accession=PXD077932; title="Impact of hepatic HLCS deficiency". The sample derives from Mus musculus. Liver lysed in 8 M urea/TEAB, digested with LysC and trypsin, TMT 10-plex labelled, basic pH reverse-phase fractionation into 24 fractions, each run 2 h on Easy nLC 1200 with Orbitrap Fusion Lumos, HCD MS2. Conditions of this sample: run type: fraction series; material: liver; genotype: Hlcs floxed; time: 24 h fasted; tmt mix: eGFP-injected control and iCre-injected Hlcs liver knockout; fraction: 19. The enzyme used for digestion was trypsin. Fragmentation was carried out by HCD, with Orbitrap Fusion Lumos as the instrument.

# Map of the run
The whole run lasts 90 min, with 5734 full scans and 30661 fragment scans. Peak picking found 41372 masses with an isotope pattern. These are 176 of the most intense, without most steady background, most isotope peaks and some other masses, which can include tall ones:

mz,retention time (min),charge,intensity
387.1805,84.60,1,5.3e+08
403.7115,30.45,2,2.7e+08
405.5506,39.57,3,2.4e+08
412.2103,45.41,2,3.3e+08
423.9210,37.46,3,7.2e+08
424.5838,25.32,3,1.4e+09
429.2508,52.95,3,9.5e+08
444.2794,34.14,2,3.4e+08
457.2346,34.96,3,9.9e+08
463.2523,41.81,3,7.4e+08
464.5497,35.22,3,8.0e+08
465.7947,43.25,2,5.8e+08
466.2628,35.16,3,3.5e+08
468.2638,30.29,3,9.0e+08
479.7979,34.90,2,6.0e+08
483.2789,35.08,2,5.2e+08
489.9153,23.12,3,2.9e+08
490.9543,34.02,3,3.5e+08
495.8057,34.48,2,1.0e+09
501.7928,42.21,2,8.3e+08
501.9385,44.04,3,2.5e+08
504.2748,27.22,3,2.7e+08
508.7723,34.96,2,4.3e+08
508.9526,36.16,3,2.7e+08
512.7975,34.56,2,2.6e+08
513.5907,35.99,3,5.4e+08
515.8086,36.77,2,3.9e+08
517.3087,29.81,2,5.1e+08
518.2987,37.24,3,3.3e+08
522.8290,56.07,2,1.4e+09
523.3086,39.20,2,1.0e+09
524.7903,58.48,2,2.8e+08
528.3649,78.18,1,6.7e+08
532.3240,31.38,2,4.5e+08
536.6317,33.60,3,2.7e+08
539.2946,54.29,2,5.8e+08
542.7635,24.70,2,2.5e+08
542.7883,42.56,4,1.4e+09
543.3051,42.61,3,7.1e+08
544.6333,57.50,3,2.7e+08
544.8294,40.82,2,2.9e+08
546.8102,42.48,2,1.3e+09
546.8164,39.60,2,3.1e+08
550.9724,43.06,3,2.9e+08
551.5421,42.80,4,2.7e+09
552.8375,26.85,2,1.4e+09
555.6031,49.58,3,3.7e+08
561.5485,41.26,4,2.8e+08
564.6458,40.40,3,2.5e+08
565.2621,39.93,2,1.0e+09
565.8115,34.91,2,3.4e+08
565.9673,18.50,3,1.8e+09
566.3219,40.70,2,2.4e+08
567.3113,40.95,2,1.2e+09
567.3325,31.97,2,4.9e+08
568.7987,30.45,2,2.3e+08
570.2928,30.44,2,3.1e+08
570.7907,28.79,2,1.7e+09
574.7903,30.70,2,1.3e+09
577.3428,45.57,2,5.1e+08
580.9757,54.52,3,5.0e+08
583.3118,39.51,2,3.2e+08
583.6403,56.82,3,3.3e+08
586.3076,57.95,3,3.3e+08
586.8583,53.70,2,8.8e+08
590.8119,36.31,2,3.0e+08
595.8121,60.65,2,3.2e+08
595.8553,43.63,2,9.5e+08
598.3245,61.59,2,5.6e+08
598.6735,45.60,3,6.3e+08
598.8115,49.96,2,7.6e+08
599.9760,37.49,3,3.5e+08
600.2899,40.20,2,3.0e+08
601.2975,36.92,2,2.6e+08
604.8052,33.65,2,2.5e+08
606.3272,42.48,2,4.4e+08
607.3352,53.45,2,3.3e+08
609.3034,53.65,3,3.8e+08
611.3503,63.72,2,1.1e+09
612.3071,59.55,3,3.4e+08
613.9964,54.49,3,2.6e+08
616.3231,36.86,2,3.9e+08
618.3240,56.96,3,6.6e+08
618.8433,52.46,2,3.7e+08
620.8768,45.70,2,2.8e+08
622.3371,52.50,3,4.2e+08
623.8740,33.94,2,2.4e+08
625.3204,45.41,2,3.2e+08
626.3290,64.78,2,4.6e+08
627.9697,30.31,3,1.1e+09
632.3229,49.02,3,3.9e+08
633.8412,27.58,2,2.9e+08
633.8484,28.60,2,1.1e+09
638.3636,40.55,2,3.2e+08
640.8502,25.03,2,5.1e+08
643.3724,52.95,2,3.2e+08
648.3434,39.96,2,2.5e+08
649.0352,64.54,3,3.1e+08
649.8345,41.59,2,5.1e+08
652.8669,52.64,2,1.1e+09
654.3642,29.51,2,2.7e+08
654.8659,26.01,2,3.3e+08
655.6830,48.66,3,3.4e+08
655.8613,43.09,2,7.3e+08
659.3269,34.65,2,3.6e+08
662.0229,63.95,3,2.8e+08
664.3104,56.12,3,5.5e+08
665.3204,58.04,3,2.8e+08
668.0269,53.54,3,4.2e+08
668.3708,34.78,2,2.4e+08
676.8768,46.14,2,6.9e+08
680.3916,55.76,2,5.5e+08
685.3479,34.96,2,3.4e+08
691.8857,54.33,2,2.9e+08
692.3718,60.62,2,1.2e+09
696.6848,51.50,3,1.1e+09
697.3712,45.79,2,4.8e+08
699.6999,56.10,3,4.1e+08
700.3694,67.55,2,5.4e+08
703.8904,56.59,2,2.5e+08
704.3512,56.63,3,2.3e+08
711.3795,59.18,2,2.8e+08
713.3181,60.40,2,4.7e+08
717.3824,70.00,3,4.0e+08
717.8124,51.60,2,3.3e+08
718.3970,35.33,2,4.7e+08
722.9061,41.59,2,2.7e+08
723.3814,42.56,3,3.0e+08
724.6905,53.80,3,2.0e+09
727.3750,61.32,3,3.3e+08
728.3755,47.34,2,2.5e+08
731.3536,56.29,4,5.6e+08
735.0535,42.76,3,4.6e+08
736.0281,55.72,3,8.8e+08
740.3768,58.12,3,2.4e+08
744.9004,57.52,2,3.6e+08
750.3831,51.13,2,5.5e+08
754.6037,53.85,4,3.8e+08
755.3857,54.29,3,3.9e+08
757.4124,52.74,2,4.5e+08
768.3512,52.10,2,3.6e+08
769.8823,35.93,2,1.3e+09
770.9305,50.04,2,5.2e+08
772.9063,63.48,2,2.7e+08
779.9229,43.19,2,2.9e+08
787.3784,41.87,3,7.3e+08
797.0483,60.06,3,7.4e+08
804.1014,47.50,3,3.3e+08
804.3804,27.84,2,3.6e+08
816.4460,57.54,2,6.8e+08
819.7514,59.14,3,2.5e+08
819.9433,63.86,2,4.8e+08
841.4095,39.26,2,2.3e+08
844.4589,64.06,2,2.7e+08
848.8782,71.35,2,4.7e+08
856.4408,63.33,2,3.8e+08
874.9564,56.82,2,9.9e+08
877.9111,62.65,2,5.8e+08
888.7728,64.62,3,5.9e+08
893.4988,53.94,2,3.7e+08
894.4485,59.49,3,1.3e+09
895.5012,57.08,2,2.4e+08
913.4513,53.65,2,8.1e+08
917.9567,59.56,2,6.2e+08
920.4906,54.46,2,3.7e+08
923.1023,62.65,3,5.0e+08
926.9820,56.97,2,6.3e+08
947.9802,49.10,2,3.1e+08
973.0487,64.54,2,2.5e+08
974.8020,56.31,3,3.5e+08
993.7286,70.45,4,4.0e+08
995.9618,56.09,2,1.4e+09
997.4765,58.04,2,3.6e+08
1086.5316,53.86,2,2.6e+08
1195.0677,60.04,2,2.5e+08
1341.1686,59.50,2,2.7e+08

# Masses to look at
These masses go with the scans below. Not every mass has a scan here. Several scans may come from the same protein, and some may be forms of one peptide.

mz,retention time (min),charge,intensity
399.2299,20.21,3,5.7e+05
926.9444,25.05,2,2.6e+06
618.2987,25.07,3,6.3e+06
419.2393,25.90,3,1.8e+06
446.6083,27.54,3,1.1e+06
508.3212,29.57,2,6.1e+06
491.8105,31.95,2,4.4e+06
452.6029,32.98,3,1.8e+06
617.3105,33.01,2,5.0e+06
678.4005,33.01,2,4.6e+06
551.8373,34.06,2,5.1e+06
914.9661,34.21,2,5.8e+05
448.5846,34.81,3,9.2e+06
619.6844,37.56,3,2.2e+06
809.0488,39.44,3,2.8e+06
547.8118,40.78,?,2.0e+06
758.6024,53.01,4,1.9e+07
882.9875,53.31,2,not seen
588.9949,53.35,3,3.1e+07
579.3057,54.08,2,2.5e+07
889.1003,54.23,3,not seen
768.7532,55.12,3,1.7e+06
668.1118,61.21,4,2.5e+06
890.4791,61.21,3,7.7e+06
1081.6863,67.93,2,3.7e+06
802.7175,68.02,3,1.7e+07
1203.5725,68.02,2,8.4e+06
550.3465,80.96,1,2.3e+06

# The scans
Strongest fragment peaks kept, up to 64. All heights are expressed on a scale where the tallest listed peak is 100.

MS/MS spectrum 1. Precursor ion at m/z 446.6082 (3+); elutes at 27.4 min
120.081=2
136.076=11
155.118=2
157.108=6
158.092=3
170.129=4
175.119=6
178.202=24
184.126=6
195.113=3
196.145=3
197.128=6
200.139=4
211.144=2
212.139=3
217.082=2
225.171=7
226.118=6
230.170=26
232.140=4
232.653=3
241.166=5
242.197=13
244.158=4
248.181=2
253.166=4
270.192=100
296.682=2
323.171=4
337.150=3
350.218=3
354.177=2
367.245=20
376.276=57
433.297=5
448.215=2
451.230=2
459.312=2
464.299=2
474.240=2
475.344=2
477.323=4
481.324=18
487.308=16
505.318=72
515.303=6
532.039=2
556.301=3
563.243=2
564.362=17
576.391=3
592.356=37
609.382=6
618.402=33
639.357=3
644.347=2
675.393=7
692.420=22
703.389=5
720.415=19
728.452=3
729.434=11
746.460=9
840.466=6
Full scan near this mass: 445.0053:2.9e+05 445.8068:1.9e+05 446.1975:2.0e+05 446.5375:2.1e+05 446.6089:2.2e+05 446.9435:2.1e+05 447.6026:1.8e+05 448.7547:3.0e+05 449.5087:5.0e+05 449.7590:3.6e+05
Peak labels: b3-18^2 at 175.119; b3^2 at 184.126; int PP at 195.113; int LP at 211.144; int PQ at 226.118; whole tag at 230.170; b4^2 at 232.653; a2 at 242.197; y2-18^2 at 244.158; y2^2 at 253.166; b2 at 270.192; b5^2 at 296.682; int PPQ at 323.171; b3-17 at 350.218; int PQQ at 354.177; b3 at 367.245; y1 at 376.276; int PPQQ at 451.230; b4 at 464.299; y2-18 at 487.308; y2 at 505.318; a5 at 564.362; b5 at 592.356; y3 at 618.402; a6 at 692.420; b6-17 at 703.389; b6 at 720.415; y4-18 at 728.452; y4-17 at 729.434; y4 at 746.460
Putative peptide: RLPPQQIEK[+229.1629]
Chance of being right: 0.99
Protein: F-actin-capping protein subunit beta (Capzb, P47757)

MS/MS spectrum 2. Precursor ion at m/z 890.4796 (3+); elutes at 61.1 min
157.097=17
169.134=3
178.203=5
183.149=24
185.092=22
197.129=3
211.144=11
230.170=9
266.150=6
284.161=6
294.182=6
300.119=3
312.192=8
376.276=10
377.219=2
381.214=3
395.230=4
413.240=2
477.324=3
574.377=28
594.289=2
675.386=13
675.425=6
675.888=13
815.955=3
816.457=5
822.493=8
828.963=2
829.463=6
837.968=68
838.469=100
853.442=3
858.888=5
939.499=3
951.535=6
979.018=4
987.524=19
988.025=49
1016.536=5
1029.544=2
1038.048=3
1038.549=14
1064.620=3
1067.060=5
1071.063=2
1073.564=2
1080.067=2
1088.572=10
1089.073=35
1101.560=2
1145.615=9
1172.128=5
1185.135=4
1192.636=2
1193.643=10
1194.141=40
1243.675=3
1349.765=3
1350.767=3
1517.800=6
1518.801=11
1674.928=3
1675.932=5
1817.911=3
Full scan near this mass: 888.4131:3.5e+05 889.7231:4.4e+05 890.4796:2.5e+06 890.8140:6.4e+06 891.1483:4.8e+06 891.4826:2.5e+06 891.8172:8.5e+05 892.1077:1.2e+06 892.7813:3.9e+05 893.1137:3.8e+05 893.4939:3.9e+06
Peak labels: a2 at 157.097; b2 at 185.092; whole tag at 230.170; b3-18 at 266.150; b3 at 284.161; int PVP at 294.182; int PSD at 300.119; int PIT at 312.192; y1 at 376.276; b4 at 381.214; int PITT at 413.240; y2 at 477.324; y3 at 574.377; y9^2 at 675.386; y4 at 675.425; y9^2 iso1 at 675.888; y5 at 822.493; y12-18^2 at 828.963; y12-17^2 at 829.463; y12^2 at 837.968; y12^2 iso1 at 838.469; y6 at 951.535; y15-17^2 at 979.018; y15^2 at 987.524; y16-17^2 at 1029.544; y16^2 at 1038.048; y7 at 1064.620; y17-17^2 at 1080.067; y17^2 at 1088.572; y19-17^2 at 1185.135; y9 at 1349.765; y9 iso1 at 1350.767; y12 at 1674.928; y12 iso1 at 1675.932
Putative peptide: SPVPITTPSDPIDREIEFTPTK[+229.1629]
Chance of being right: 0.99
Protein: Acetyl-CoA carboxylase 2 (Acacb, E9Q4Z2)

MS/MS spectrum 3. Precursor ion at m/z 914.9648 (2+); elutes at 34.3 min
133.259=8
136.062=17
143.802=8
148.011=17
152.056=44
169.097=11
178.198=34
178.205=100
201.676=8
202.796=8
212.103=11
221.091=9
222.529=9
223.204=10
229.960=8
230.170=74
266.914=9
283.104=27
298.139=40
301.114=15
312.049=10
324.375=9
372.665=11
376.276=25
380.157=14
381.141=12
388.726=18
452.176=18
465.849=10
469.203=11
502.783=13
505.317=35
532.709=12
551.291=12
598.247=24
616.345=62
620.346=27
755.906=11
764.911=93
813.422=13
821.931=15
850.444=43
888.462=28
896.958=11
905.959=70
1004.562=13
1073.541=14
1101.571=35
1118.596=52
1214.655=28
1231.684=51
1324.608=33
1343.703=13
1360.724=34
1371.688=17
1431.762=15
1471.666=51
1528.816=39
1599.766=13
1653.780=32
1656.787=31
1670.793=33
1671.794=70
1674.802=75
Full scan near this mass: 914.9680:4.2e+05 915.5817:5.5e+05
Peak labels: int PA at 169.097; int NP at 212.103; whole tag at 230.170; b3-18 at 283.104; int PAE at 298.139; b3 at 301.114; y1 at 376.276; b4-18 at 380.157; b4-17 at 381.141; b5-17 at 452.176; b5 at 469.203; y2 at 505.317; y7-17^2 at 551.291; b6 at 598.247; y8^2 at 616.345; y3 at 620.346; y11-18^2 at 755.906; y11^2 at 764.911; y12-17^2 at 813.422; y12^2 at 821.931; y13^2 at 850.444; y5-17 at 888.462; prec-18^2 at 905.959; y6 at 1004.562; y7-17 at 1101.571; y7 at 1118.596; y8-17 at 1214.655; y8 at 1231.684; b12 at 1324.608; y9-17 at 1343.703; y9 at 1360.724; y10 at 1431.762; y11 at 1528.816
Putative peptide: EGNPAEINVERDEK[+229.1629]
Chance of being right: 0.99
Protein: Serrate RNA effector molecule homolog (Srrt, Q99MR6)

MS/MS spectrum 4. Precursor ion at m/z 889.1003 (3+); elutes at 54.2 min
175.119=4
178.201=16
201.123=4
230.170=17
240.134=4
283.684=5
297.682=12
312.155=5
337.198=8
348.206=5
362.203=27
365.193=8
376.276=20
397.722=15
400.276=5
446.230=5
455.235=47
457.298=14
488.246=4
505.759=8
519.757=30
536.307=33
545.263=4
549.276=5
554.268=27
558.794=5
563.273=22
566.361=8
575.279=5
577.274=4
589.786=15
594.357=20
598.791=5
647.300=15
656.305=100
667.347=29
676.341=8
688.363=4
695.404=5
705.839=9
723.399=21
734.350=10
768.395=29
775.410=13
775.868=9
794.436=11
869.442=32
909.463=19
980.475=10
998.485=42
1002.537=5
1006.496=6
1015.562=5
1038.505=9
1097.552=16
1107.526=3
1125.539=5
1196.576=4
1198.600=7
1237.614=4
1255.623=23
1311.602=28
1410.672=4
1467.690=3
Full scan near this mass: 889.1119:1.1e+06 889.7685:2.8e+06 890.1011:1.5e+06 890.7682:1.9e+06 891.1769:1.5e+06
Peak labels: int TV at 201.123; whole tag at 230.170; b4^2 at 297.682; b5^2 at 362.203; y1 at 376.276; b6^2 at 397.722; b2 at 400.276; b7-18^2 at 446.230; b7^2 at 455.235; b3 at 457.298; b8^2 at 519.757; y2 at 536.307; y7^2 at 549.276; b9-18^2 at 554.268; b9^2 at 563.273; a4 at 566.361; b10-18^2 at 589.786; b4 at 594.357; b10^2 at 598.791; b11-18^2 at 647.300; b11^2 at 656.305; y3 at 667.347; a5 at 695.404; b12^2 at 705.839; b5 at 723.399; b13^2 at 734.350; y4 at 768.395; b14-18^2 at 775.868; b6 at 794.436; y5 at 869.442; b7 at 909.463; y6-18 at 980.475; y6 at 998.485; b8 at 1038.505; y7 at 1097.552; b9-18 at 1107.526; b9 at 1125.539; b10 at 1196.576; y8 at 1198.600; y9-18 at 1237.614; y9 at 1255.623; b11 at 1311.602; b12 at 1410.672; b13 at 1467.690
Putative peptide: [+229.1629]-GLGHEADESADVGTVETTMC[+57.0215]K[+229.1629]
Chance of being right: 0.99
Protein: GTP-binding protein (Ifi47, Q61635)

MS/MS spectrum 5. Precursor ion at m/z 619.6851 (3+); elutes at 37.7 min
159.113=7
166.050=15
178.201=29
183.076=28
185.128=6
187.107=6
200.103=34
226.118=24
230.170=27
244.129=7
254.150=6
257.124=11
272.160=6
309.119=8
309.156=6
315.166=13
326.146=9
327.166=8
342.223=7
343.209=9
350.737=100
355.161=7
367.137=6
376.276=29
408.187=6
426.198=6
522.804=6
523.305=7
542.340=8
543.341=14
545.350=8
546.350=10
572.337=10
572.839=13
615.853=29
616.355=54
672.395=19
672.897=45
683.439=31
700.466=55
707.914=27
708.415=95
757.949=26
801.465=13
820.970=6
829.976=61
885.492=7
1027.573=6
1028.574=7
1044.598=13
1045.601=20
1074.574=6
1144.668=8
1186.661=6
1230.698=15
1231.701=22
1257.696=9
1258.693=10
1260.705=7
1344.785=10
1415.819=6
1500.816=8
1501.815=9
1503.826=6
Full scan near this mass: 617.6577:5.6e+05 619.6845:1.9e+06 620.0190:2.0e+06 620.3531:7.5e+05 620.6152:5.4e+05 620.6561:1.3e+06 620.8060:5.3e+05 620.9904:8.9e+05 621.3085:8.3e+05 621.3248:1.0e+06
Peak labels: b2-17 at 183.076; b2 at 200.103; int GSV-18 at 226.118; whole tag at 230.170; int GSV at 244.129; int ALS-18 at 254.150; b3 at 257.124; int ALS at 272.160; int GSVA at 315.166; b4-18 at 326.146; y4-17^2 at 342.223; y4^2 at 350.737; y1 at 376.276; b5-17 at 426.198; y7^2 at 522.804; y7^2 iso1 at 523.305; y8^2 at 572.337; y8^2 iso1 at 572.839; y9^2 at 615.853; y10^2 at 672.395; y4-17 at 683.439; y4 at 700.466; y11^2 at 707.914; y7-17 at 1027.573; y7-17 iso1 at 1028.574; y7 at 1044.598; y9 at 1230.698; y9 iso1 at 1231.701
Putative peptide: AQGSVALSVTQDPARK[+229.1629]
Chance of being right: 0.99
Protein: 3-hydroxyanthranilate 3,4-dioxygenase (Haao, Q78JT3)

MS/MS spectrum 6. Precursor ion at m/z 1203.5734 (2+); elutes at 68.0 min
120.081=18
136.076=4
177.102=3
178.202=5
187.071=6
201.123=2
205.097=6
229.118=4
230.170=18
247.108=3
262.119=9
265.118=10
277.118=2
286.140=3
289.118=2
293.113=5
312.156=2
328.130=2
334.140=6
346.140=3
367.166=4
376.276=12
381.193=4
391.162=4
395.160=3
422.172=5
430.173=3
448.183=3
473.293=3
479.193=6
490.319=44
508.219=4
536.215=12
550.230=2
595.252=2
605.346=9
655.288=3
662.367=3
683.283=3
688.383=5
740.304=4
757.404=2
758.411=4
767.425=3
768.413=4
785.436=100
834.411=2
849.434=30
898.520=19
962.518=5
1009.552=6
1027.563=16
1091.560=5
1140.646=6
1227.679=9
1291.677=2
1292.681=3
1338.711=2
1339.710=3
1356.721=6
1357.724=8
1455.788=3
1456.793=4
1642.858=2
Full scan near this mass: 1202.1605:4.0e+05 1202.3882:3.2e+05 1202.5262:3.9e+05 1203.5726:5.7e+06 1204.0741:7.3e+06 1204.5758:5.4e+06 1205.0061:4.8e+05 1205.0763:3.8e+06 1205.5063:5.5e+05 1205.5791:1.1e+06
Peak labels: imm F at 120.081; imm Y at 136.076; whole tag at 230.170; int FGG at 262.119; a2 at 265.118; int GEV at 286.140; b2 at 293.113; int FGE at 334.140; y1 at 376.276; int GFGE at 391.162; b3-18 at 422.172; y2-17 at 473.293; b4-18 at 479.193; y2 at 490.319; b5-18 at 536.215; y3 at 605.346; b6-18 at 683.283; y4-64 at 688.383; b7-18 at 740.304; y5-64 at 785.436; y5 at 849.434; y6-64 at 898.520; y6 at 962.518; y7-64 at 1027.563; y7 at 1091.560; y8-64 at 1140.646; y9-64 at 1227.679; y9 at 1291.677; y9 iso1 at 1292.681; y10-64 at 1356.721; y10-64 iso1 at 1357.724; y11-64 at 1455.788; y11-64 iso1 at 1456.793
Putative peptide: EYFGGFGEVESIELPM[+15.9949]DNK[+229.1629]
Chance of being right: 0.85
Protein: Heterogeneous nuclear ribonucleoprotein D0 (Hnrnpd, Q60668)

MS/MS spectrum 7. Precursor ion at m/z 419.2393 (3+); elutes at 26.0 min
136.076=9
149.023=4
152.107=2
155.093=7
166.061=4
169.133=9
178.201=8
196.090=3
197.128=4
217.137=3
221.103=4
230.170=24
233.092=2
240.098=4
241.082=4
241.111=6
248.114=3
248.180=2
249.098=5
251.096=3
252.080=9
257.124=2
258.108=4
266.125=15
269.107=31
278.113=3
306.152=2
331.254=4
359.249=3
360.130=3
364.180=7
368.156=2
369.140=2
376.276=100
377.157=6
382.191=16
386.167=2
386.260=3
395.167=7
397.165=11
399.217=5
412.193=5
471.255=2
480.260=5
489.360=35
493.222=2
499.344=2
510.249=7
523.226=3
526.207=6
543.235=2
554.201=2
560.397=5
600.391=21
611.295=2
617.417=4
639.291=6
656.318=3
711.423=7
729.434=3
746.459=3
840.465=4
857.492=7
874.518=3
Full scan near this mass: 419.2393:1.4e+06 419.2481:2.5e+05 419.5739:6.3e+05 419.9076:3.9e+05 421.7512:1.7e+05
Peak labels: a2 at 217.137; whole tag at 230.170; int QE-18 at 240.098; int MH-28 at 241.111; int QE at 258.108; int HQ at 266.125; int MH at 269.107; y1-17 at 359.249; b3-18 at 364.180; int QEQ-18 at 368.156; y1 at 376.276; int HQE-18 at 377.157; b3 at 382.191; int QEQ at 386.167; int HQE at 395.167; int MHQ at 397.165; y2 at 489.360; b4-17 at 493.222; b4 at 510.249; int HQEQ at 523.226; int MHQE at 526.207; y3-17 at 600.391; a5 at 611.295; y3 at 617.417; b5 at 639.291; y4-17 at 729.434; y4 at 746.459; y5-17 at 857.492; y5 at 874.518
Putative peptide: LMHQEQLK[+229.1629]
Chance of being right: 0.99
Protein: 3-hydroxyanthranilate 3,4-dioxygenase (Haao, Q78JT3)

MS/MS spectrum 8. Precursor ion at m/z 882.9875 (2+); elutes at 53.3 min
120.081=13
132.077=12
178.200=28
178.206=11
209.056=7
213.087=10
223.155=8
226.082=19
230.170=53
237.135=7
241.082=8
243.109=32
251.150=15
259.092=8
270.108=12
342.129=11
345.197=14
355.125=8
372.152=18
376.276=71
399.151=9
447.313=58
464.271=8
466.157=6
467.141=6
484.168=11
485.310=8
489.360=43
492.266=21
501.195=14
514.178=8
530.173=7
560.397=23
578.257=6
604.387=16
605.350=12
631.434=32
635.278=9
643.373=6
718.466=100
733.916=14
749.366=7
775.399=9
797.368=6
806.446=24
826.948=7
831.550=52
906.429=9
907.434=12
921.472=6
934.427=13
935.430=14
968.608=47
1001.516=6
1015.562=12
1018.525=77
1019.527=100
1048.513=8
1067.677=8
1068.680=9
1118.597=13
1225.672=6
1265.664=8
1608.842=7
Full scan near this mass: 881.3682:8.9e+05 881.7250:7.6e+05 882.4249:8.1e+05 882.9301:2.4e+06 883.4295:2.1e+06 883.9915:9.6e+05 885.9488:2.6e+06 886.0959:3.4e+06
Peak labels: whole tag at 230.170; int DGP at 270.108; int PDE at 342.129; y1 at 376.276; int GPDE at 399.151; y2 at 447.313; y3 at 560.397; int PDEVH at 578.257; y4 at 631.434; y5 at 718.466; b8 at 797.368; y6 at 831.550; a9 at 906.429; b9 at 934.427; b9 iso1 at 935.430; y7 at 968.608; y8 at 1067.677; y8 iso1 at 1068.680
Putative peptide: LADGPDEVHLSAIAK[+229.1629]
Chance of being right: 0.99
Protein: Acyl-CoA dehydrogenase family member 11 (Acad11, Q80XL6)

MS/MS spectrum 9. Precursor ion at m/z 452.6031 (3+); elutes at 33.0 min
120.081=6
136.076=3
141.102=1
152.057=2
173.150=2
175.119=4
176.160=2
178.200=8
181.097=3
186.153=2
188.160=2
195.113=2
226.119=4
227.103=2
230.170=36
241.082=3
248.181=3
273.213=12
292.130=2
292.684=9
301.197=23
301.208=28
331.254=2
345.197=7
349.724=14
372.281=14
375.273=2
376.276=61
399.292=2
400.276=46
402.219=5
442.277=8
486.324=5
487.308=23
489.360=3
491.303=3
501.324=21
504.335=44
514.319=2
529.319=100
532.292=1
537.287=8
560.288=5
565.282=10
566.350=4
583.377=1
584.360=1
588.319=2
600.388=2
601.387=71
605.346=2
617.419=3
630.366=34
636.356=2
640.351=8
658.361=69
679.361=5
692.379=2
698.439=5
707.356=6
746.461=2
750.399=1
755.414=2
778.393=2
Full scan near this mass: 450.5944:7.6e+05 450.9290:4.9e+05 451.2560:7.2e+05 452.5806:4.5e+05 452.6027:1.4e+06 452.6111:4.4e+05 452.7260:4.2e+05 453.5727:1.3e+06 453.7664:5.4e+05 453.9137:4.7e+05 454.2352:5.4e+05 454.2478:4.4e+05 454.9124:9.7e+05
Peak labels: int PP at 195.113; int PQ at 226.119; int EP at 227.103; whole tag at 230.170; a1 at 273.213; y3-17^2 at 292.684; y3^2 at 301.197; b1 at 301.208; y4^2 at 349.724; a2 at 372.281; y1 at 376.276; b2 at 400.276; y2-18 at 486.324; y2-17 at 487.308; a3 at 501.324; y2 at 504.335; b3 at 529.319; y3-18 at 583.377; y3-17 at 584.360; y3 at 601.387; a4 at 630.366; b4-18 at 640.351; b4 at 658.361; y4 at 698.439; b5 at 755.414
Putative peptide: [+229.1629]-AVEEPPQK[+229.1629]
Chance of being right: 0.99
Protein: 17S U2 SnRNP complex component HTATSF1 (Htatsf1, Q8BGC0)

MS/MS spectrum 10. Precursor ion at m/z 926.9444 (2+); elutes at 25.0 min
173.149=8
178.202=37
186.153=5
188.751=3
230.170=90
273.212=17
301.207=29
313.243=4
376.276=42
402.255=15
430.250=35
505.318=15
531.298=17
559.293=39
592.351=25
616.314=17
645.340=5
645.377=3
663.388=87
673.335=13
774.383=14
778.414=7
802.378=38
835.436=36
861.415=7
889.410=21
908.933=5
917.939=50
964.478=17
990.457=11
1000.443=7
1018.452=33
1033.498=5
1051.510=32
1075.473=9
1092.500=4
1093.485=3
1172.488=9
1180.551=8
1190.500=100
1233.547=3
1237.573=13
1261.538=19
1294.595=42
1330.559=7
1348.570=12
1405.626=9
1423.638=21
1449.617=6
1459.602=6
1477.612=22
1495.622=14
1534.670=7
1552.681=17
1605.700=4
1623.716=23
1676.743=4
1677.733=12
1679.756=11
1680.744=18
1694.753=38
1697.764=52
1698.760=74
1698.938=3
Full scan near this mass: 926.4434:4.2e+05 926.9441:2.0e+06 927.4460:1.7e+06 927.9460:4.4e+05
Peak labels: whole tag at 230.170; a1 at 273.212; b1 at 301.207; y1 at 376.276; a2 at 402.255; b2 at 430.250; y2 at 505.318; a3 at 531.298; b3 at 559.293; y3 at 592.351; b4 at 616.314; a5 at 645.340; y4-18 at 645.377; y4 at 663.388; b5 at 673.335; a6 at 774.383; y5 at 778.414; b6 at 802.378; y6 at 835.436; a7 at 861.415; b7 at 889.410; prec-18^2 at 917.939; y7 at 964.478; a8 at 990.457; b8-18 at 1000.443; b8 at 1018.452; y8-18 at 1033.498; y8 at 1051.510; b9 at 1075.473; b10-18 at 1172.488; y9 at 1180.551; b10 at 1190.500; a11 at 1233.547; y10 at 1237.573; b11 at 1261.538; y11 at 1294.595; b12-18 at 1330.559; b12 at 1348.570; y12-18 at 1405.626; y12 at 1423.638; a13 at 1449.617; b13-18 at 1459.602; b13 at 1477.612; y13-18 at 1534.670; y13 at 1552.681
Putative peptide: [+229.1629]-AEEGGESEGDASEK[+229.1629]
Chance of being right: 0.99
Protein: 17S U2 SnRNP complex component HTATSF1 (Htatsf1, Q8BGC0)

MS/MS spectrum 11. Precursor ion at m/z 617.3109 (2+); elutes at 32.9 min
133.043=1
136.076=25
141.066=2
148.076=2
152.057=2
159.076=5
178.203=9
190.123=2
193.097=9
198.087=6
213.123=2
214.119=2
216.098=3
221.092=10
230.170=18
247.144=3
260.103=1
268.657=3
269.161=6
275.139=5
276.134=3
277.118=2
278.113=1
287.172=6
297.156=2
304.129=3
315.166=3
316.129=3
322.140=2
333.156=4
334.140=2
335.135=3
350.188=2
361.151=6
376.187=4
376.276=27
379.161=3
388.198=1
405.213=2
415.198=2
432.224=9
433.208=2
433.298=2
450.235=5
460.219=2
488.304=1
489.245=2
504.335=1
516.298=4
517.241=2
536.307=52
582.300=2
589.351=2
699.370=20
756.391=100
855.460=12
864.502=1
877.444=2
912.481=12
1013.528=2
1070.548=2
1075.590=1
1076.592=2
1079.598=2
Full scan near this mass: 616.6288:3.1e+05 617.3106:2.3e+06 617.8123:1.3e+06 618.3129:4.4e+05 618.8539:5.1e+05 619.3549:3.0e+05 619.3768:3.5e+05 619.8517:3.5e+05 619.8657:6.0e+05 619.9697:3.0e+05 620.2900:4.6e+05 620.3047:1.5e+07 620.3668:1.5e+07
Peak labels: imm C(cam) at 133.043; imm Y at 136.076; int GT-18 at 141.066; int GT at 159.076; a2 at 193.097; int GTG-18 at 198.087; int GVG at 214.119; int GTG at 216.098; b2 at 221.092; whole tag at 230.170; b3-18 at 304.129; int GTGV at 315.166; b3 at 322.140; b4-18 at 361.151; y1 at 376.276; b4 at 379.161; b5-18 at 460.219; b6-18 at 517.241; y2 at 536.307; y3 at 699.370; y4 at 756.391; y5 at 855.460; y6 at 912.481; y7 at 1013.528; y8 at 1070.548
Putative peptide: YGTGVGYC[+57.0215]K[+229.1629]
Chance of being right: 0.99
Protein: Acyl-CoA dehydrogenase family member 11 (Acad11, Q80XL6)

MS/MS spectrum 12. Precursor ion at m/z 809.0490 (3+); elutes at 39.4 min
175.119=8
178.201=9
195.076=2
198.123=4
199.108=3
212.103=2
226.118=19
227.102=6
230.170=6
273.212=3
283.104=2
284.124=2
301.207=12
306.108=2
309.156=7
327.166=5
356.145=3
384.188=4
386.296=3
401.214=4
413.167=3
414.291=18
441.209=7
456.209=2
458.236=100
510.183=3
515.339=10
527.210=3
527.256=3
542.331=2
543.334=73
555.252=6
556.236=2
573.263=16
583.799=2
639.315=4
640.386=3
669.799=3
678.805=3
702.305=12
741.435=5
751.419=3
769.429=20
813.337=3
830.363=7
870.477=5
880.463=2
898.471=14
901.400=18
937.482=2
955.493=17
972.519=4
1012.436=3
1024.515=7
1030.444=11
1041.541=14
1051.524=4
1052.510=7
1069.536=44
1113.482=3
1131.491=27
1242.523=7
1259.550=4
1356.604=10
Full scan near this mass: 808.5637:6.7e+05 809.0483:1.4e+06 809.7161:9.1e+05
Peak labels: y1 at 175.119; int PQ-28 at 198.123; int EP-28 at 199.108; int NP at 212.103; int PQ at 226.118; int EP at 227.102; whole tag at 230.170; a1 at 273.212; int GPE at 284.124; b1 at 301.207; int PQT-18 at 309.156; int PQT at 327.166; int EPE at 356.145; y3-17 at 384.188; a2 at 386.296; y3 at 401.214; int PEEG at 413.167; b2 at 414.291; y4-17 at 441.209; int PQTE at 456.209; y4 at 458.236; a3 at 515.339; int PEEGN at 527.210; b3 at 543.334; y5-18 at 555.252; y5-17 at 556.236; y5 at 573.263; b4 at 640.386; y12-18^2 at 669.799; y12^2 at 678.805; y6 at 702.305; a5 at 741.435; b5-18 at 751.419; b5 at 769.429; y7-17 at 813.337; y7 at 830.363; a6 at 870.477; b6-18 at 880.463; b6 at 898.471; y8 at 901.400; b7-18 at 937.482; b7 at 955.493; y9-18 at 1012.436; y9 at 1030.444; a8 at 1041.541; b8-18 at 1051.524; b8-17 at 1052.510; b8 at 1069.536; y10-18 at 1113.482; y10 at 1131.491; y11-17 at 1242.523; y11 at 1259.550; y12 at 1356.604
Putative peptide: [+229.1629]-ALEPEEGNPQTEAQEN[+0.9840]GPER
Chance of being right: 0.99
Protein: 17S U2 SnRNP complex component HTATSF1 (Htatsf1, Q8BGC0)

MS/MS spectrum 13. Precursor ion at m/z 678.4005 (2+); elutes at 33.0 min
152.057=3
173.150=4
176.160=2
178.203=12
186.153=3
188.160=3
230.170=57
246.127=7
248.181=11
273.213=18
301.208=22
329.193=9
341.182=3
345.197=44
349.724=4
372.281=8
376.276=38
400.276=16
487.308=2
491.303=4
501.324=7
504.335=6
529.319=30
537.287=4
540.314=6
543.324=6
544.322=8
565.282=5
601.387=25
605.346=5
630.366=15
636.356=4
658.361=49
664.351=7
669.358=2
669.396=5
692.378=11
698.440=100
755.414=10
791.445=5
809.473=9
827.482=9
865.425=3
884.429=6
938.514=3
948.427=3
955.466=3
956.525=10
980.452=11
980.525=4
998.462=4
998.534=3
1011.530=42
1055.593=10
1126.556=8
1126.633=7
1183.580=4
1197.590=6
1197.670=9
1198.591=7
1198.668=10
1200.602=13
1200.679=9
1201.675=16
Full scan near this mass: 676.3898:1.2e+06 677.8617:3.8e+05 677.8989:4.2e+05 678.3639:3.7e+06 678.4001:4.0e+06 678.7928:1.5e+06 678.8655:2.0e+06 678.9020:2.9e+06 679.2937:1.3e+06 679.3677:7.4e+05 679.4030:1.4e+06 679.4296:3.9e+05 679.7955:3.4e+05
Same neutral mass as scan 9, at another charge and at about the same time. The peaks in common include that scan's b3, b4, b5, y1, y2, y3, y4 and y4^2.
Peak labels: whole tag at 230.170; a1 at 273.213; b1 at 301.208; y4^2 at 349.724; a2 at 372.281; y1 at 376.276; b2 at 400.276; y2-17 at 487.308; a3 at 501.324; y2 at 504.335; b3 at 529.319; y3 at 601.387; a4 at 630.366; b4 at 658.361; prec-18^2 at 669.396; y4 at 698.440; b5 at 755.414; y5-18 at 809.473; y5 at 827.482; y6-18 at 938.514; y6 at 956.525; b7 at 980.525; y7 at 1055.593
Putative peptide: [+229.1629]-AVEEPPQK[+229.1629]
Chance of being right: 0.99
Protein: 17S U2 SnRNP complex component HTATSF1 (Htatsf1, Q8BGC0)

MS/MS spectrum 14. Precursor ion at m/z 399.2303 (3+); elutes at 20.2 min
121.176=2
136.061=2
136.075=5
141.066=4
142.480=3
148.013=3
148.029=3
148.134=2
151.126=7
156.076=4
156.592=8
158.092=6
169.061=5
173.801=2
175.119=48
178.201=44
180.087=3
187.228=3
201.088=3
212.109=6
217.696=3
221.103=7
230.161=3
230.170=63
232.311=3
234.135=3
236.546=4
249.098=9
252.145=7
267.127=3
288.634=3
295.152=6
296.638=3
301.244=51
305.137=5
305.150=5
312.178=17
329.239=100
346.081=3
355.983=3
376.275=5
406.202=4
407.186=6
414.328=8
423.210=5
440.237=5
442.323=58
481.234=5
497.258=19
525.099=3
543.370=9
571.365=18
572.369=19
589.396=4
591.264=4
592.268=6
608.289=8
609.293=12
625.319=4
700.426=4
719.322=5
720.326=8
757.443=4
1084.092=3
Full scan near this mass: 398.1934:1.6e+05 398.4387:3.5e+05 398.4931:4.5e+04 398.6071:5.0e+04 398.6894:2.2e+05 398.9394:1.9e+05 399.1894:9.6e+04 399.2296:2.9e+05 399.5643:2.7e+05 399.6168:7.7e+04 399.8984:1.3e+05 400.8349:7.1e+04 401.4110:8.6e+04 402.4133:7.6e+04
Peak labels: y2^2 at 156.592; y1-17 at 158.092; y1 at 175.119; y3-17^2 at 212.109; whole tag at 230.170; y2-17 at 295.152; a1 at 301.244; y2 at 312.178; b1 at 329.239; a2 at 414.328; y3-17 at 423.210; y3 at 440.237; b2 at 442.323; y4 at 497.258; a3 at 543.370; b3 at 571.365; y5-17 at 608.289; y5 at 625.319
Putative peptide: [+229.1629]-VLEQGQHR
Chance of being right: 0.99
Protein: 3-hydroxyanthranilate 3,4-dioxygenase (Haao, Q78JT3)

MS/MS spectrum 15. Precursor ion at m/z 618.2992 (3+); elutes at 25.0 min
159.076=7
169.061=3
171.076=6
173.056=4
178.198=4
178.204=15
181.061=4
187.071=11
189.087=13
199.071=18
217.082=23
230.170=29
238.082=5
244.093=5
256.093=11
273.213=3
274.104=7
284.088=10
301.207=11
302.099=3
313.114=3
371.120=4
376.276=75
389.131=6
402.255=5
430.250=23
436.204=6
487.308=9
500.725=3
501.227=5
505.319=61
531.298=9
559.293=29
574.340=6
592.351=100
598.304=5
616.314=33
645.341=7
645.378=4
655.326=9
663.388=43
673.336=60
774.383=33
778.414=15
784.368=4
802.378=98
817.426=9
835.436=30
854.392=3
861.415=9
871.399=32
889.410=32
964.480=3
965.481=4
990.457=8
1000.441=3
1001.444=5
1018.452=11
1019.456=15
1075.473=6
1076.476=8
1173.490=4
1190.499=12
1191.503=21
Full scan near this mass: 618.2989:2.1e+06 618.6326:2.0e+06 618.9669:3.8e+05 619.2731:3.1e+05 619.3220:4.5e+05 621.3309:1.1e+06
Same neutral mass as scan 10, in a different charge state and at about the same time. The peaks in common include scan 10's b10, y1, y2, y3, y4, y5, y6 and y7.
Peak labels: int AS at 159.076; int EG-18 at 169.061; int GD at 173.056; int EG at 187.071; int ES-28 at 189.087; int ES-18 at 199.071; int ES at 217.082; whole tag at 230.170; int EGG at 244.093; int GES-18 at 256.093; a1 at 273.213; int GES at 274.104; int EGD-18 at 284.088; b1 at 301.207; int EGD at 302.099; y1 at 376.276; int SEGD at 389.131; a2 at 402.255; b2 at 430.250; y2-18 at 487.308; y2 at 505.319; a3 at 531.298; b3 at 559.293; y3-18 at 574.340; y3 at 592.351; b4-18 at 598.304; b4 at 616.314; a5 at 645.341; y4-18 at 645.378; b5-18 at 655.326; y4 at 663.388; b5 at 673.336; a6 at 774.383; y5 at 778.414; b6-18 at 784.368; b6 at 802.378; y6-18 at 817.426; y6 at 835.436; a7 at 861.415; b7-18 at 871.399; b7 at 889.410; y7 at 964.480; y7 iso1 at 965.481; a8 at 990.457; b8-18 at 1000.441; b8 at 1018.452; b9 at 1075.473; b10 at 1190.499
Putative peptide: [+229.1629]-AEEGGESEGDASEK[+229.1629]
Chance of being right: 0.99
Protein: 17S U2 SnRNP complex component HTATSF1 (Htatsf1, Q8BGC0)

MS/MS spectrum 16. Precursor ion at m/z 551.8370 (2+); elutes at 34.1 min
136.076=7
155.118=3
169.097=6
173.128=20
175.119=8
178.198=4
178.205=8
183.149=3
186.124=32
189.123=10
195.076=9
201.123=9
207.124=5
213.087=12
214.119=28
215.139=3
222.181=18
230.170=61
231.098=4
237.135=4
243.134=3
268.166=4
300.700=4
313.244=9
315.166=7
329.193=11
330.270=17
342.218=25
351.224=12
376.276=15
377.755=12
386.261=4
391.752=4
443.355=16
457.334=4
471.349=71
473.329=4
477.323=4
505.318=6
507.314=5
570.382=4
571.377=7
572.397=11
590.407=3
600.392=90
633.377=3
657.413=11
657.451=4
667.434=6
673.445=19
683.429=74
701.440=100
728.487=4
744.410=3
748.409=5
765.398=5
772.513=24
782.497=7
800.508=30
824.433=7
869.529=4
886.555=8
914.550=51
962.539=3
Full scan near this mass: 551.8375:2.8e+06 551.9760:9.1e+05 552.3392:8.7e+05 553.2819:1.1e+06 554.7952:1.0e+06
Peak labels: int TV-28 at 173.128; int VN-28 at 186.124; y2 at 189.123; int TV at 201.123; int ET-18 at 213.087; int VN at 214.119; int IE-28 at 215.139; whole tag at 230.170; int ET at 231.098; int IE at 243.134; int TVN at 315.166; a1 at 330.270; b4-18^2 at 342.218; b4^2 at 351.224; b5-18^2 at 391.752; a2 at 443.355; b2 at 471.349; b7^2 at 507.314; a3 at 572.397; b3 at 600.392; a4 at 673.445; b4-18 at 683.429; b4 at 701.440; a5 at 772.513; b5-18 at 782.497; b5 at 800.508; a6 at 886.555; b6 at 914.550
Putative peptide: K[+229.1629]IETVNVA
Chance of being right: 0.75
Protein: GTP-binding protein (Ifi47, Q61635), if the peptide is right

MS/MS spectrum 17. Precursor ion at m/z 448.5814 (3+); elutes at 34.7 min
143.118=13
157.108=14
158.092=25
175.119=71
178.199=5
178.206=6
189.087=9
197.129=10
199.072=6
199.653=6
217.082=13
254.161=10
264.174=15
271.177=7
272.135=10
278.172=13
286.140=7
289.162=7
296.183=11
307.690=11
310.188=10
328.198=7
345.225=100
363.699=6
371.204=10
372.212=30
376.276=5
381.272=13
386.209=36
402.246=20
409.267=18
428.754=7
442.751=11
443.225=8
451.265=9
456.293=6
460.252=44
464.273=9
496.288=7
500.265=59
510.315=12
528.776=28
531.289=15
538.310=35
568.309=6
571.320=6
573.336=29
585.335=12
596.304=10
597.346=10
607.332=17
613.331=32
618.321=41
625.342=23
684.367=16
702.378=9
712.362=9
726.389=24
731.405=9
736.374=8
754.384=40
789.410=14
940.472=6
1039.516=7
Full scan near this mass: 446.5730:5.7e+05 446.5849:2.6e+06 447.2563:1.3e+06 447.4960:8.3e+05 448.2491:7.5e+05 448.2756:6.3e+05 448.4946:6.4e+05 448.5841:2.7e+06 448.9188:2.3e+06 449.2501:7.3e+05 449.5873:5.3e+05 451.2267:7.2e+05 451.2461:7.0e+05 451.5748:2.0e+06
Peak labels: b2^2 at 157.108; y1-17 at 158.092; y1 at 175.119; int ES-28 at 189.087; int ES-18 at 199.072; int ES at 217.082; y2-17 at 271.177; b4^2 at 278.172; int LDG at 286.140; b2-17 at 296.183; y3-17 at 328.198; y3 at 345.225; b6^2 at 386.209; b3-17 at 409.267; b7^2 at 442.751; y4-17 at 443.225; y4 at 460.252; b8^2 at 500.265; b9^2 at 528.776; b4-17 at 538.310; y5 at 573.336; b5-17 at 625.342; y6-18 at 684.367; y6 at 702.378; b6-17 at 754.384; y7 at 789.410; b9-17 at 1039.516
Putative peptide: RRLESELDGLR
Chance of being right: 0.90
Protein: 3-hydroxyanthranilate 3,4-dioxygenase (Haao, Q78JT3)

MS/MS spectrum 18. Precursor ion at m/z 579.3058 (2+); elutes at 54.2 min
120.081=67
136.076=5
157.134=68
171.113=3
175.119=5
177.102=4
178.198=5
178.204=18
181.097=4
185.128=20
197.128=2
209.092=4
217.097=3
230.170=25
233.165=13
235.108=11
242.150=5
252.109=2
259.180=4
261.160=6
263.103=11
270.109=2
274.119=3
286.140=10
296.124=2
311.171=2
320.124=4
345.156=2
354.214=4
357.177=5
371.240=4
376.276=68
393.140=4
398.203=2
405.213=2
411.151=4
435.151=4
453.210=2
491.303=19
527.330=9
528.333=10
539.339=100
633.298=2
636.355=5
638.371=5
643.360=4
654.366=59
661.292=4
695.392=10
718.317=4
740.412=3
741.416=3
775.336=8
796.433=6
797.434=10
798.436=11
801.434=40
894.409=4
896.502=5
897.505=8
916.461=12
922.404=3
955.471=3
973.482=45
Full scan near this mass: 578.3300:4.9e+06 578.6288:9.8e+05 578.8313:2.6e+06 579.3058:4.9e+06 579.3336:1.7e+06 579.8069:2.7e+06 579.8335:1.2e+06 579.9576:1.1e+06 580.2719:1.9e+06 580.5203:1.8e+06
Peak labels: imm F at 120.081; imm Y at 136.076; a2 at 157.134; int LG at 171.113; b2 at 185.128; whole tag at 230.170; int DF-28 at 235.108; b3 at 242.150; int DF at 263.103; int LGD at 286.140; int GDF at 320.124; b4 at 357.177; y1 at 376.276; int GDFD at 435.151; y2 at 539.339; y3-18 at 636.355; y3 at 654.366; y4 at 801.434; y5 at 916.461; y6-18 at 955.471; y6 at 973.482
Putative peptide: ALGDFDYK[+229.1629]
Chance of being right: 0.99
Protein: Protein phosphatase 1A (Ppm1a, P49443)

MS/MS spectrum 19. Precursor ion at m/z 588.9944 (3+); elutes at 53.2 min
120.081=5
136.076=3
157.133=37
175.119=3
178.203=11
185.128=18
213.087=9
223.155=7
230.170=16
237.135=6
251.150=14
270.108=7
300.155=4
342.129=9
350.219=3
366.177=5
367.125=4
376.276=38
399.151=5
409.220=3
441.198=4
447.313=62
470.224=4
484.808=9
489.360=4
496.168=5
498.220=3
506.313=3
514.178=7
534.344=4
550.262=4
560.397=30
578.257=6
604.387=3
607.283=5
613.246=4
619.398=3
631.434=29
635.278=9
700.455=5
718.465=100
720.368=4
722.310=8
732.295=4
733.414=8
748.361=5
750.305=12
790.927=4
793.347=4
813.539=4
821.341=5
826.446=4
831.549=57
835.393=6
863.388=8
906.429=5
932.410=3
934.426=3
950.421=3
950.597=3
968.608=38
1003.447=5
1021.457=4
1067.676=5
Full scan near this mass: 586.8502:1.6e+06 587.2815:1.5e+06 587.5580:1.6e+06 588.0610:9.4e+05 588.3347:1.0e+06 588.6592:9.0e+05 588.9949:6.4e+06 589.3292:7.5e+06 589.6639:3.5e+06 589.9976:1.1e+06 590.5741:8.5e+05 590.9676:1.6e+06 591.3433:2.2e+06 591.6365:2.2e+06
The same neutral mass as scan 8, at another charge and at about the same time. Shared peaks include that scan's y1, y2, y3, y4, y5, y6, y7 and y8.
Peak labels: a2 at 157.133; b2 at 185.128; int PD at 213.087; int HL-28 at 223.155; whole tag at 230.170; int VH at 237.135; int HL at 251.150; int DGP at 270.108; b3 at 300.155; int PDE at 342.129; int VHL at 350.219; int EVH at 366.177; y1 at 376.276; int GPDE at 399.151; int HLSA at 409.220; int PDEV at 441.198; y2 at 447.313; y7^2 at 484.808; y8^2 at 534.344; y3 at 560.397; int PDEVH at 578.257; y4 at 631.434; y5-18 at 700.455; y5 at 718.465; y12^2 at 733.414; y13^2 at 790.927; y6-18 at 813.539; y14^2 at 826.446; y6 at 831.549; a9 at 906.429; b9 at 934.426; y7-18 at 950.597; y7 at 968.608; y8 at 1067.676
Putative peptide: LADGPDEVHLSAIAK[+229.1629]
Chance of being right: 0.99
Protein: Acyl-CoA dehydrogenase family member 11 (Acad11, Q80XL6)

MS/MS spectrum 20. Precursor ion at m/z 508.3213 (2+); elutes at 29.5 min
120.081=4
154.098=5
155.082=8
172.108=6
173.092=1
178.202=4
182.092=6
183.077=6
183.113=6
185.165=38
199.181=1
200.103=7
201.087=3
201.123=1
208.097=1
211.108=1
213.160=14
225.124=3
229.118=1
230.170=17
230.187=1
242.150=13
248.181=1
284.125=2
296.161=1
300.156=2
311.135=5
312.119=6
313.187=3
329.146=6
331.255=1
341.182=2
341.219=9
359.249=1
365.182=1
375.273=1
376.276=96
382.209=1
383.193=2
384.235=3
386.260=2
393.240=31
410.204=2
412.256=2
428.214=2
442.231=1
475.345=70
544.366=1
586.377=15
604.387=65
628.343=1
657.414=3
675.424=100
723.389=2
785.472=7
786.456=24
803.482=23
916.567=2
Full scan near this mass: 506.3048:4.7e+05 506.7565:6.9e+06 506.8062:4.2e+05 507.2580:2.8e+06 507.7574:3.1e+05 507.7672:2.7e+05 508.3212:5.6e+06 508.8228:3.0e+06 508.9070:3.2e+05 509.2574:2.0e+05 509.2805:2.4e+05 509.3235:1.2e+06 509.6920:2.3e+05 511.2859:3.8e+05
Peak labels: int QA-28 at 172.108; int AE-28 at 173.092; int AE-18 at 183.077; a2 at 185.165; int QA at 200.103; int AE at 201.087; int EV-28 at 201.123; int EV-18 at 211.108; b2 at 213.160; int EV at 229.118; whole tag at 230.170; int LQ at 242.150; int AEV at 300.156; int QAE-18 at 311.135; int LQA at 313.187; int QAE at 329.146; b3 at 341.219; y1-17 at 359.249; y1 at 376.276; y5-18^2 at 393.240; b4 at 412.256; int QAEV at 428.214; int LQAE at 442.231; y2 at 475.345; y3-18 at 586.377; y3 at 604.387; y4-18 at 657.414; y4 at 675.424; y5-18 at 785.472; y5-17 at 786.456; y5 at 803.482; y6 at 916.567
Putative peptide: VLQAEVK[+229.1629]
Chance of being right: 0.99
Protein: Acetyl-CoA carboxylase 2 (Acacb, E9Q4Z2)

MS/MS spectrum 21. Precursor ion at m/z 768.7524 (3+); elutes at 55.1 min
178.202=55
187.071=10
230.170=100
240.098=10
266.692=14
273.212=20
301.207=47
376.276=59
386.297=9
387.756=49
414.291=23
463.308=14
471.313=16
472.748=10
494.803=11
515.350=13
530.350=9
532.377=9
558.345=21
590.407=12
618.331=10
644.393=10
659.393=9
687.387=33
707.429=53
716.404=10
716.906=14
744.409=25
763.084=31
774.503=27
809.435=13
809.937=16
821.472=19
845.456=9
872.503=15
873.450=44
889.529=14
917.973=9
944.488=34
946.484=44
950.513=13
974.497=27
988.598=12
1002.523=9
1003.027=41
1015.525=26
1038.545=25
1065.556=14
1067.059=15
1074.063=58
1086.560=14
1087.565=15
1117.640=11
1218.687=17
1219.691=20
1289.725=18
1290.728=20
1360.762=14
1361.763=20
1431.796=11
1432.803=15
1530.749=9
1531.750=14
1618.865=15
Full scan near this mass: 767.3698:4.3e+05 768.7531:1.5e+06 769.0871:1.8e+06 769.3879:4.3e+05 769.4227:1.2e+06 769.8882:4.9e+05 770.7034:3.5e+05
Peak labels: int EG at 187.071; whole tag at 230.170; y2^2 at 266.692; a1 at 273.212; b1 at 301.207; y1 at 376.276; a2 at 386.297; y4^2 at 387.756; b2 at 414.291; b3 at 471.313; y6^2 at 494.803; y2-17 at 515.350; a4 at 530.350; y2 at 532.377; b4 at 558.345; y3-17 at 644.393; a5 at 659.393; b5 at 687.387; y11^2 at 716.404; y11^2 iso1 at 716.906; b6 at 744.409; prec-17^3 at 763.084; y4 at 774.503; y13^2 at 809.435; y13^2 iso1 at 809.937; a7 at 845.456; y5-17 at 872.503; b7 at 873.450; y5 at 889.529; b8 at 944.488; y6 at 988.598; y17^2 at 1002.523; b9 at 1015.525; b10 at 1086.560; b10 iso1 at 1087.565; y7 at 1117.640; y8 at 1218.687; y8 iso1 at 1219.691; y9 at 1289.725; y9 iso1 at 1290.728; y10 at 1360.762; y10 iso1 at 1361.763; y11 at 1431.796; y11 iso1 at 1432.803; b14 at 1530.749; b14 iso1 at 1531.750
Putative peptide: [+229.1629]-ALGSEGEAAATEVDLERK[+229.1629]
Chance of being right: 0.99
Protein: STE20-like serine/threonine-protein kinase (Slk, O54988)

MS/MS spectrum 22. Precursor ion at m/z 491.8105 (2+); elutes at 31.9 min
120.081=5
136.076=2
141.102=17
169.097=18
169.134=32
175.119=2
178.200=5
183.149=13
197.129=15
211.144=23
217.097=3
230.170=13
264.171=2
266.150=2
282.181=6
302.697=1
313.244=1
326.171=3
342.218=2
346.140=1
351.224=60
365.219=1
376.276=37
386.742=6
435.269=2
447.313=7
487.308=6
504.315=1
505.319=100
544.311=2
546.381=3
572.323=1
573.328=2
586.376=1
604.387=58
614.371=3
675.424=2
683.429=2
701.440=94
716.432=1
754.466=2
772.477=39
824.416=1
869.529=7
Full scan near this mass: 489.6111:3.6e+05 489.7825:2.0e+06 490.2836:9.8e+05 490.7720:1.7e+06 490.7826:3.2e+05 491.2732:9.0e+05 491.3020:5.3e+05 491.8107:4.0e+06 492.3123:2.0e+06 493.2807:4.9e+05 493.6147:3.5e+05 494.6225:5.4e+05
Peak labels: int PA-28 at 141.102; int PA at 169.097; int PV-28 at 169.134; a2 at 183.149; int PV at 197.129; b2 at 211.144; whole tag at 230.170; b3-18 at 264.171; int PAP at 266.150; b3 at 282.181; int PVE at 326.171; y4-18^2 at 342.218; y4^2 at 351.224; int PAPV at 365.219; y1 at 376.276; y5^2 at 386.742; y6^2 at 435.269; y2-18 at 487.308; y2 at 505.319; y3-18 at 586.376; y3 at 604.387; y4-18 at 683.429; y4 at 701.440; y5-18 at 754.466; y5 at 772.477; y6 at 869.529
Putative peptide: IPAPVEK[+229.1629]
Chance of being right: 0.99
Protein: Acetyl-CoA carboxylase 2 (Acacb, E9Q4Z2)

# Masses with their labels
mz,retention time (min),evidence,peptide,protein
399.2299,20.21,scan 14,[+229.1629]-VLEQGQHR,Haao
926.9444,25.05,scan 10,[+229.1629]-AEEGGESEGDASEK[+229.1629],Htatsf1
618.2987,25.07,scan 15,[+229.1629]-AEEGGESEGDASEK[+229.1629],Htatsf1
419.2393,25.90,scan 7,LMHQEQLK[+229.1629],Haao
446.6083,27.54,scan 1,RLPPQQIEK[+229.1629],Capzb
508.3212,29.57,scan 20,VLQAEVK[+229.1629],Acacb
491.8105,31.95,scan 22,IPAPVEK[+229.1629],Acacb
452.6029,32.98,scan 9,[+229.1629]-AVEEPPQK[+229.1629],Htatsf1
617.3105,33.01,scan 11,YGTGVGYC[+57.0215]K[+229.1629],Acad11
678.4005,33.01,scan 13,[+229.1629]-AVEEPPQK[+229.1629],Htatsf1
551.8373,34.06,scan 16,K[+229.1629]IETVNVA (uncertain),"Ifi47, if the peptide is right"
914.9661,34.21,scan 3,EGNPAEINVERDEK[+229.1629],Srrt
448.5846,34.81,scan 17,RRLESELDGLR,Haao
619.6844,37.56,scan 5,AQGSVALSVTQDPARK[+229.1629],Haao
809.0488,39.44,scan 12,[+229.1629]-ALEPEEGNPQTEAQEN[+0.9840]GPER,Htatsf1
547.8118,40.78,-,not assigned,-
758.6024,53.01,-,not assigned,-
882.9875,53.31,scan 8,LADGPDEVHLSAIAK[+229.1629],Acad11
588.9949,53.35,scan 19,LADGPDEVHLSAIAK[+229.1629],Acad11
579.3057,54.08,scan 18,ALGDFDYK[+229.1629],Ppm1a
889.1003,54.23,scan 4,[+229.1629]-GLGHEADESADVGTVETTMC[+57.0215]K[+229.1629],Ifi47
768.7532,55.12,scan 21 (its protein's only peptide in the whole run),[+229.1629]-ALGSEGEAAATEVDLERK[+229.1629],Slk (rests on one peptide)
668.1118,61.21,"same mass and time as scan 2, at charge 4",SPVPITTPSDPIDREIEFTPTK[+229.1629],Acacb
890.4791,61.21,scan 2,SPVPITTPSDPIDREIEFTPTK[+229.1629],Acacb
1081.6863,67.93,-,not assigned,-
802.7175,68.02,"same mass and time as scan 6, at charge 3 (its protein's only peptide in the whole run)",EYFGGFGEVESIELPM[+15.9949]DNK[+229.1629],Hnrnpd (rests on one peptide)
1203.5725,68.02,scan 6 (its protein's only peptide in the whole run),EYFGGFGEVESIELPM[+15.9949]DNK[+229.1629],Hnrnpd (rests on one peptide)
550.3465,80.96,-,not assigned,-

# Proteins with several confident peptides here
- Scans 2, 20 and 22: 3 peptides of Acetyl-CoA carboxylase 2 (Acacb, E9Q4Z2). These scans cover residues 1043-1049, 1617-1623 and 2009-2030 of its 2448 residues.
- Scans 5, 7, 14 and 17: 4 peptides of 3-hydroxyanthranilate 3,4-dioxygenase (Haao, Q78JT3). These scans cover residues 26-33, 66-73, 107-117 and 267-282 of its 286 residues.
- Scans 8, 11 and 19: 2 peptides of Acyl-CoA dehydrogenase family member 11 (Acad11, Q80XL6). These scans cover residues 167-175 and 751-765 of its 779 residues.
- Scans 9, 10, 12, 13 and 15: 3 peptides of 17S U2 SnRNP complex component HTATSF1 (Htatsf1, Q8BGC0). These scans cover residues 97-104, 435-448 and 481-500 of its 757 residues.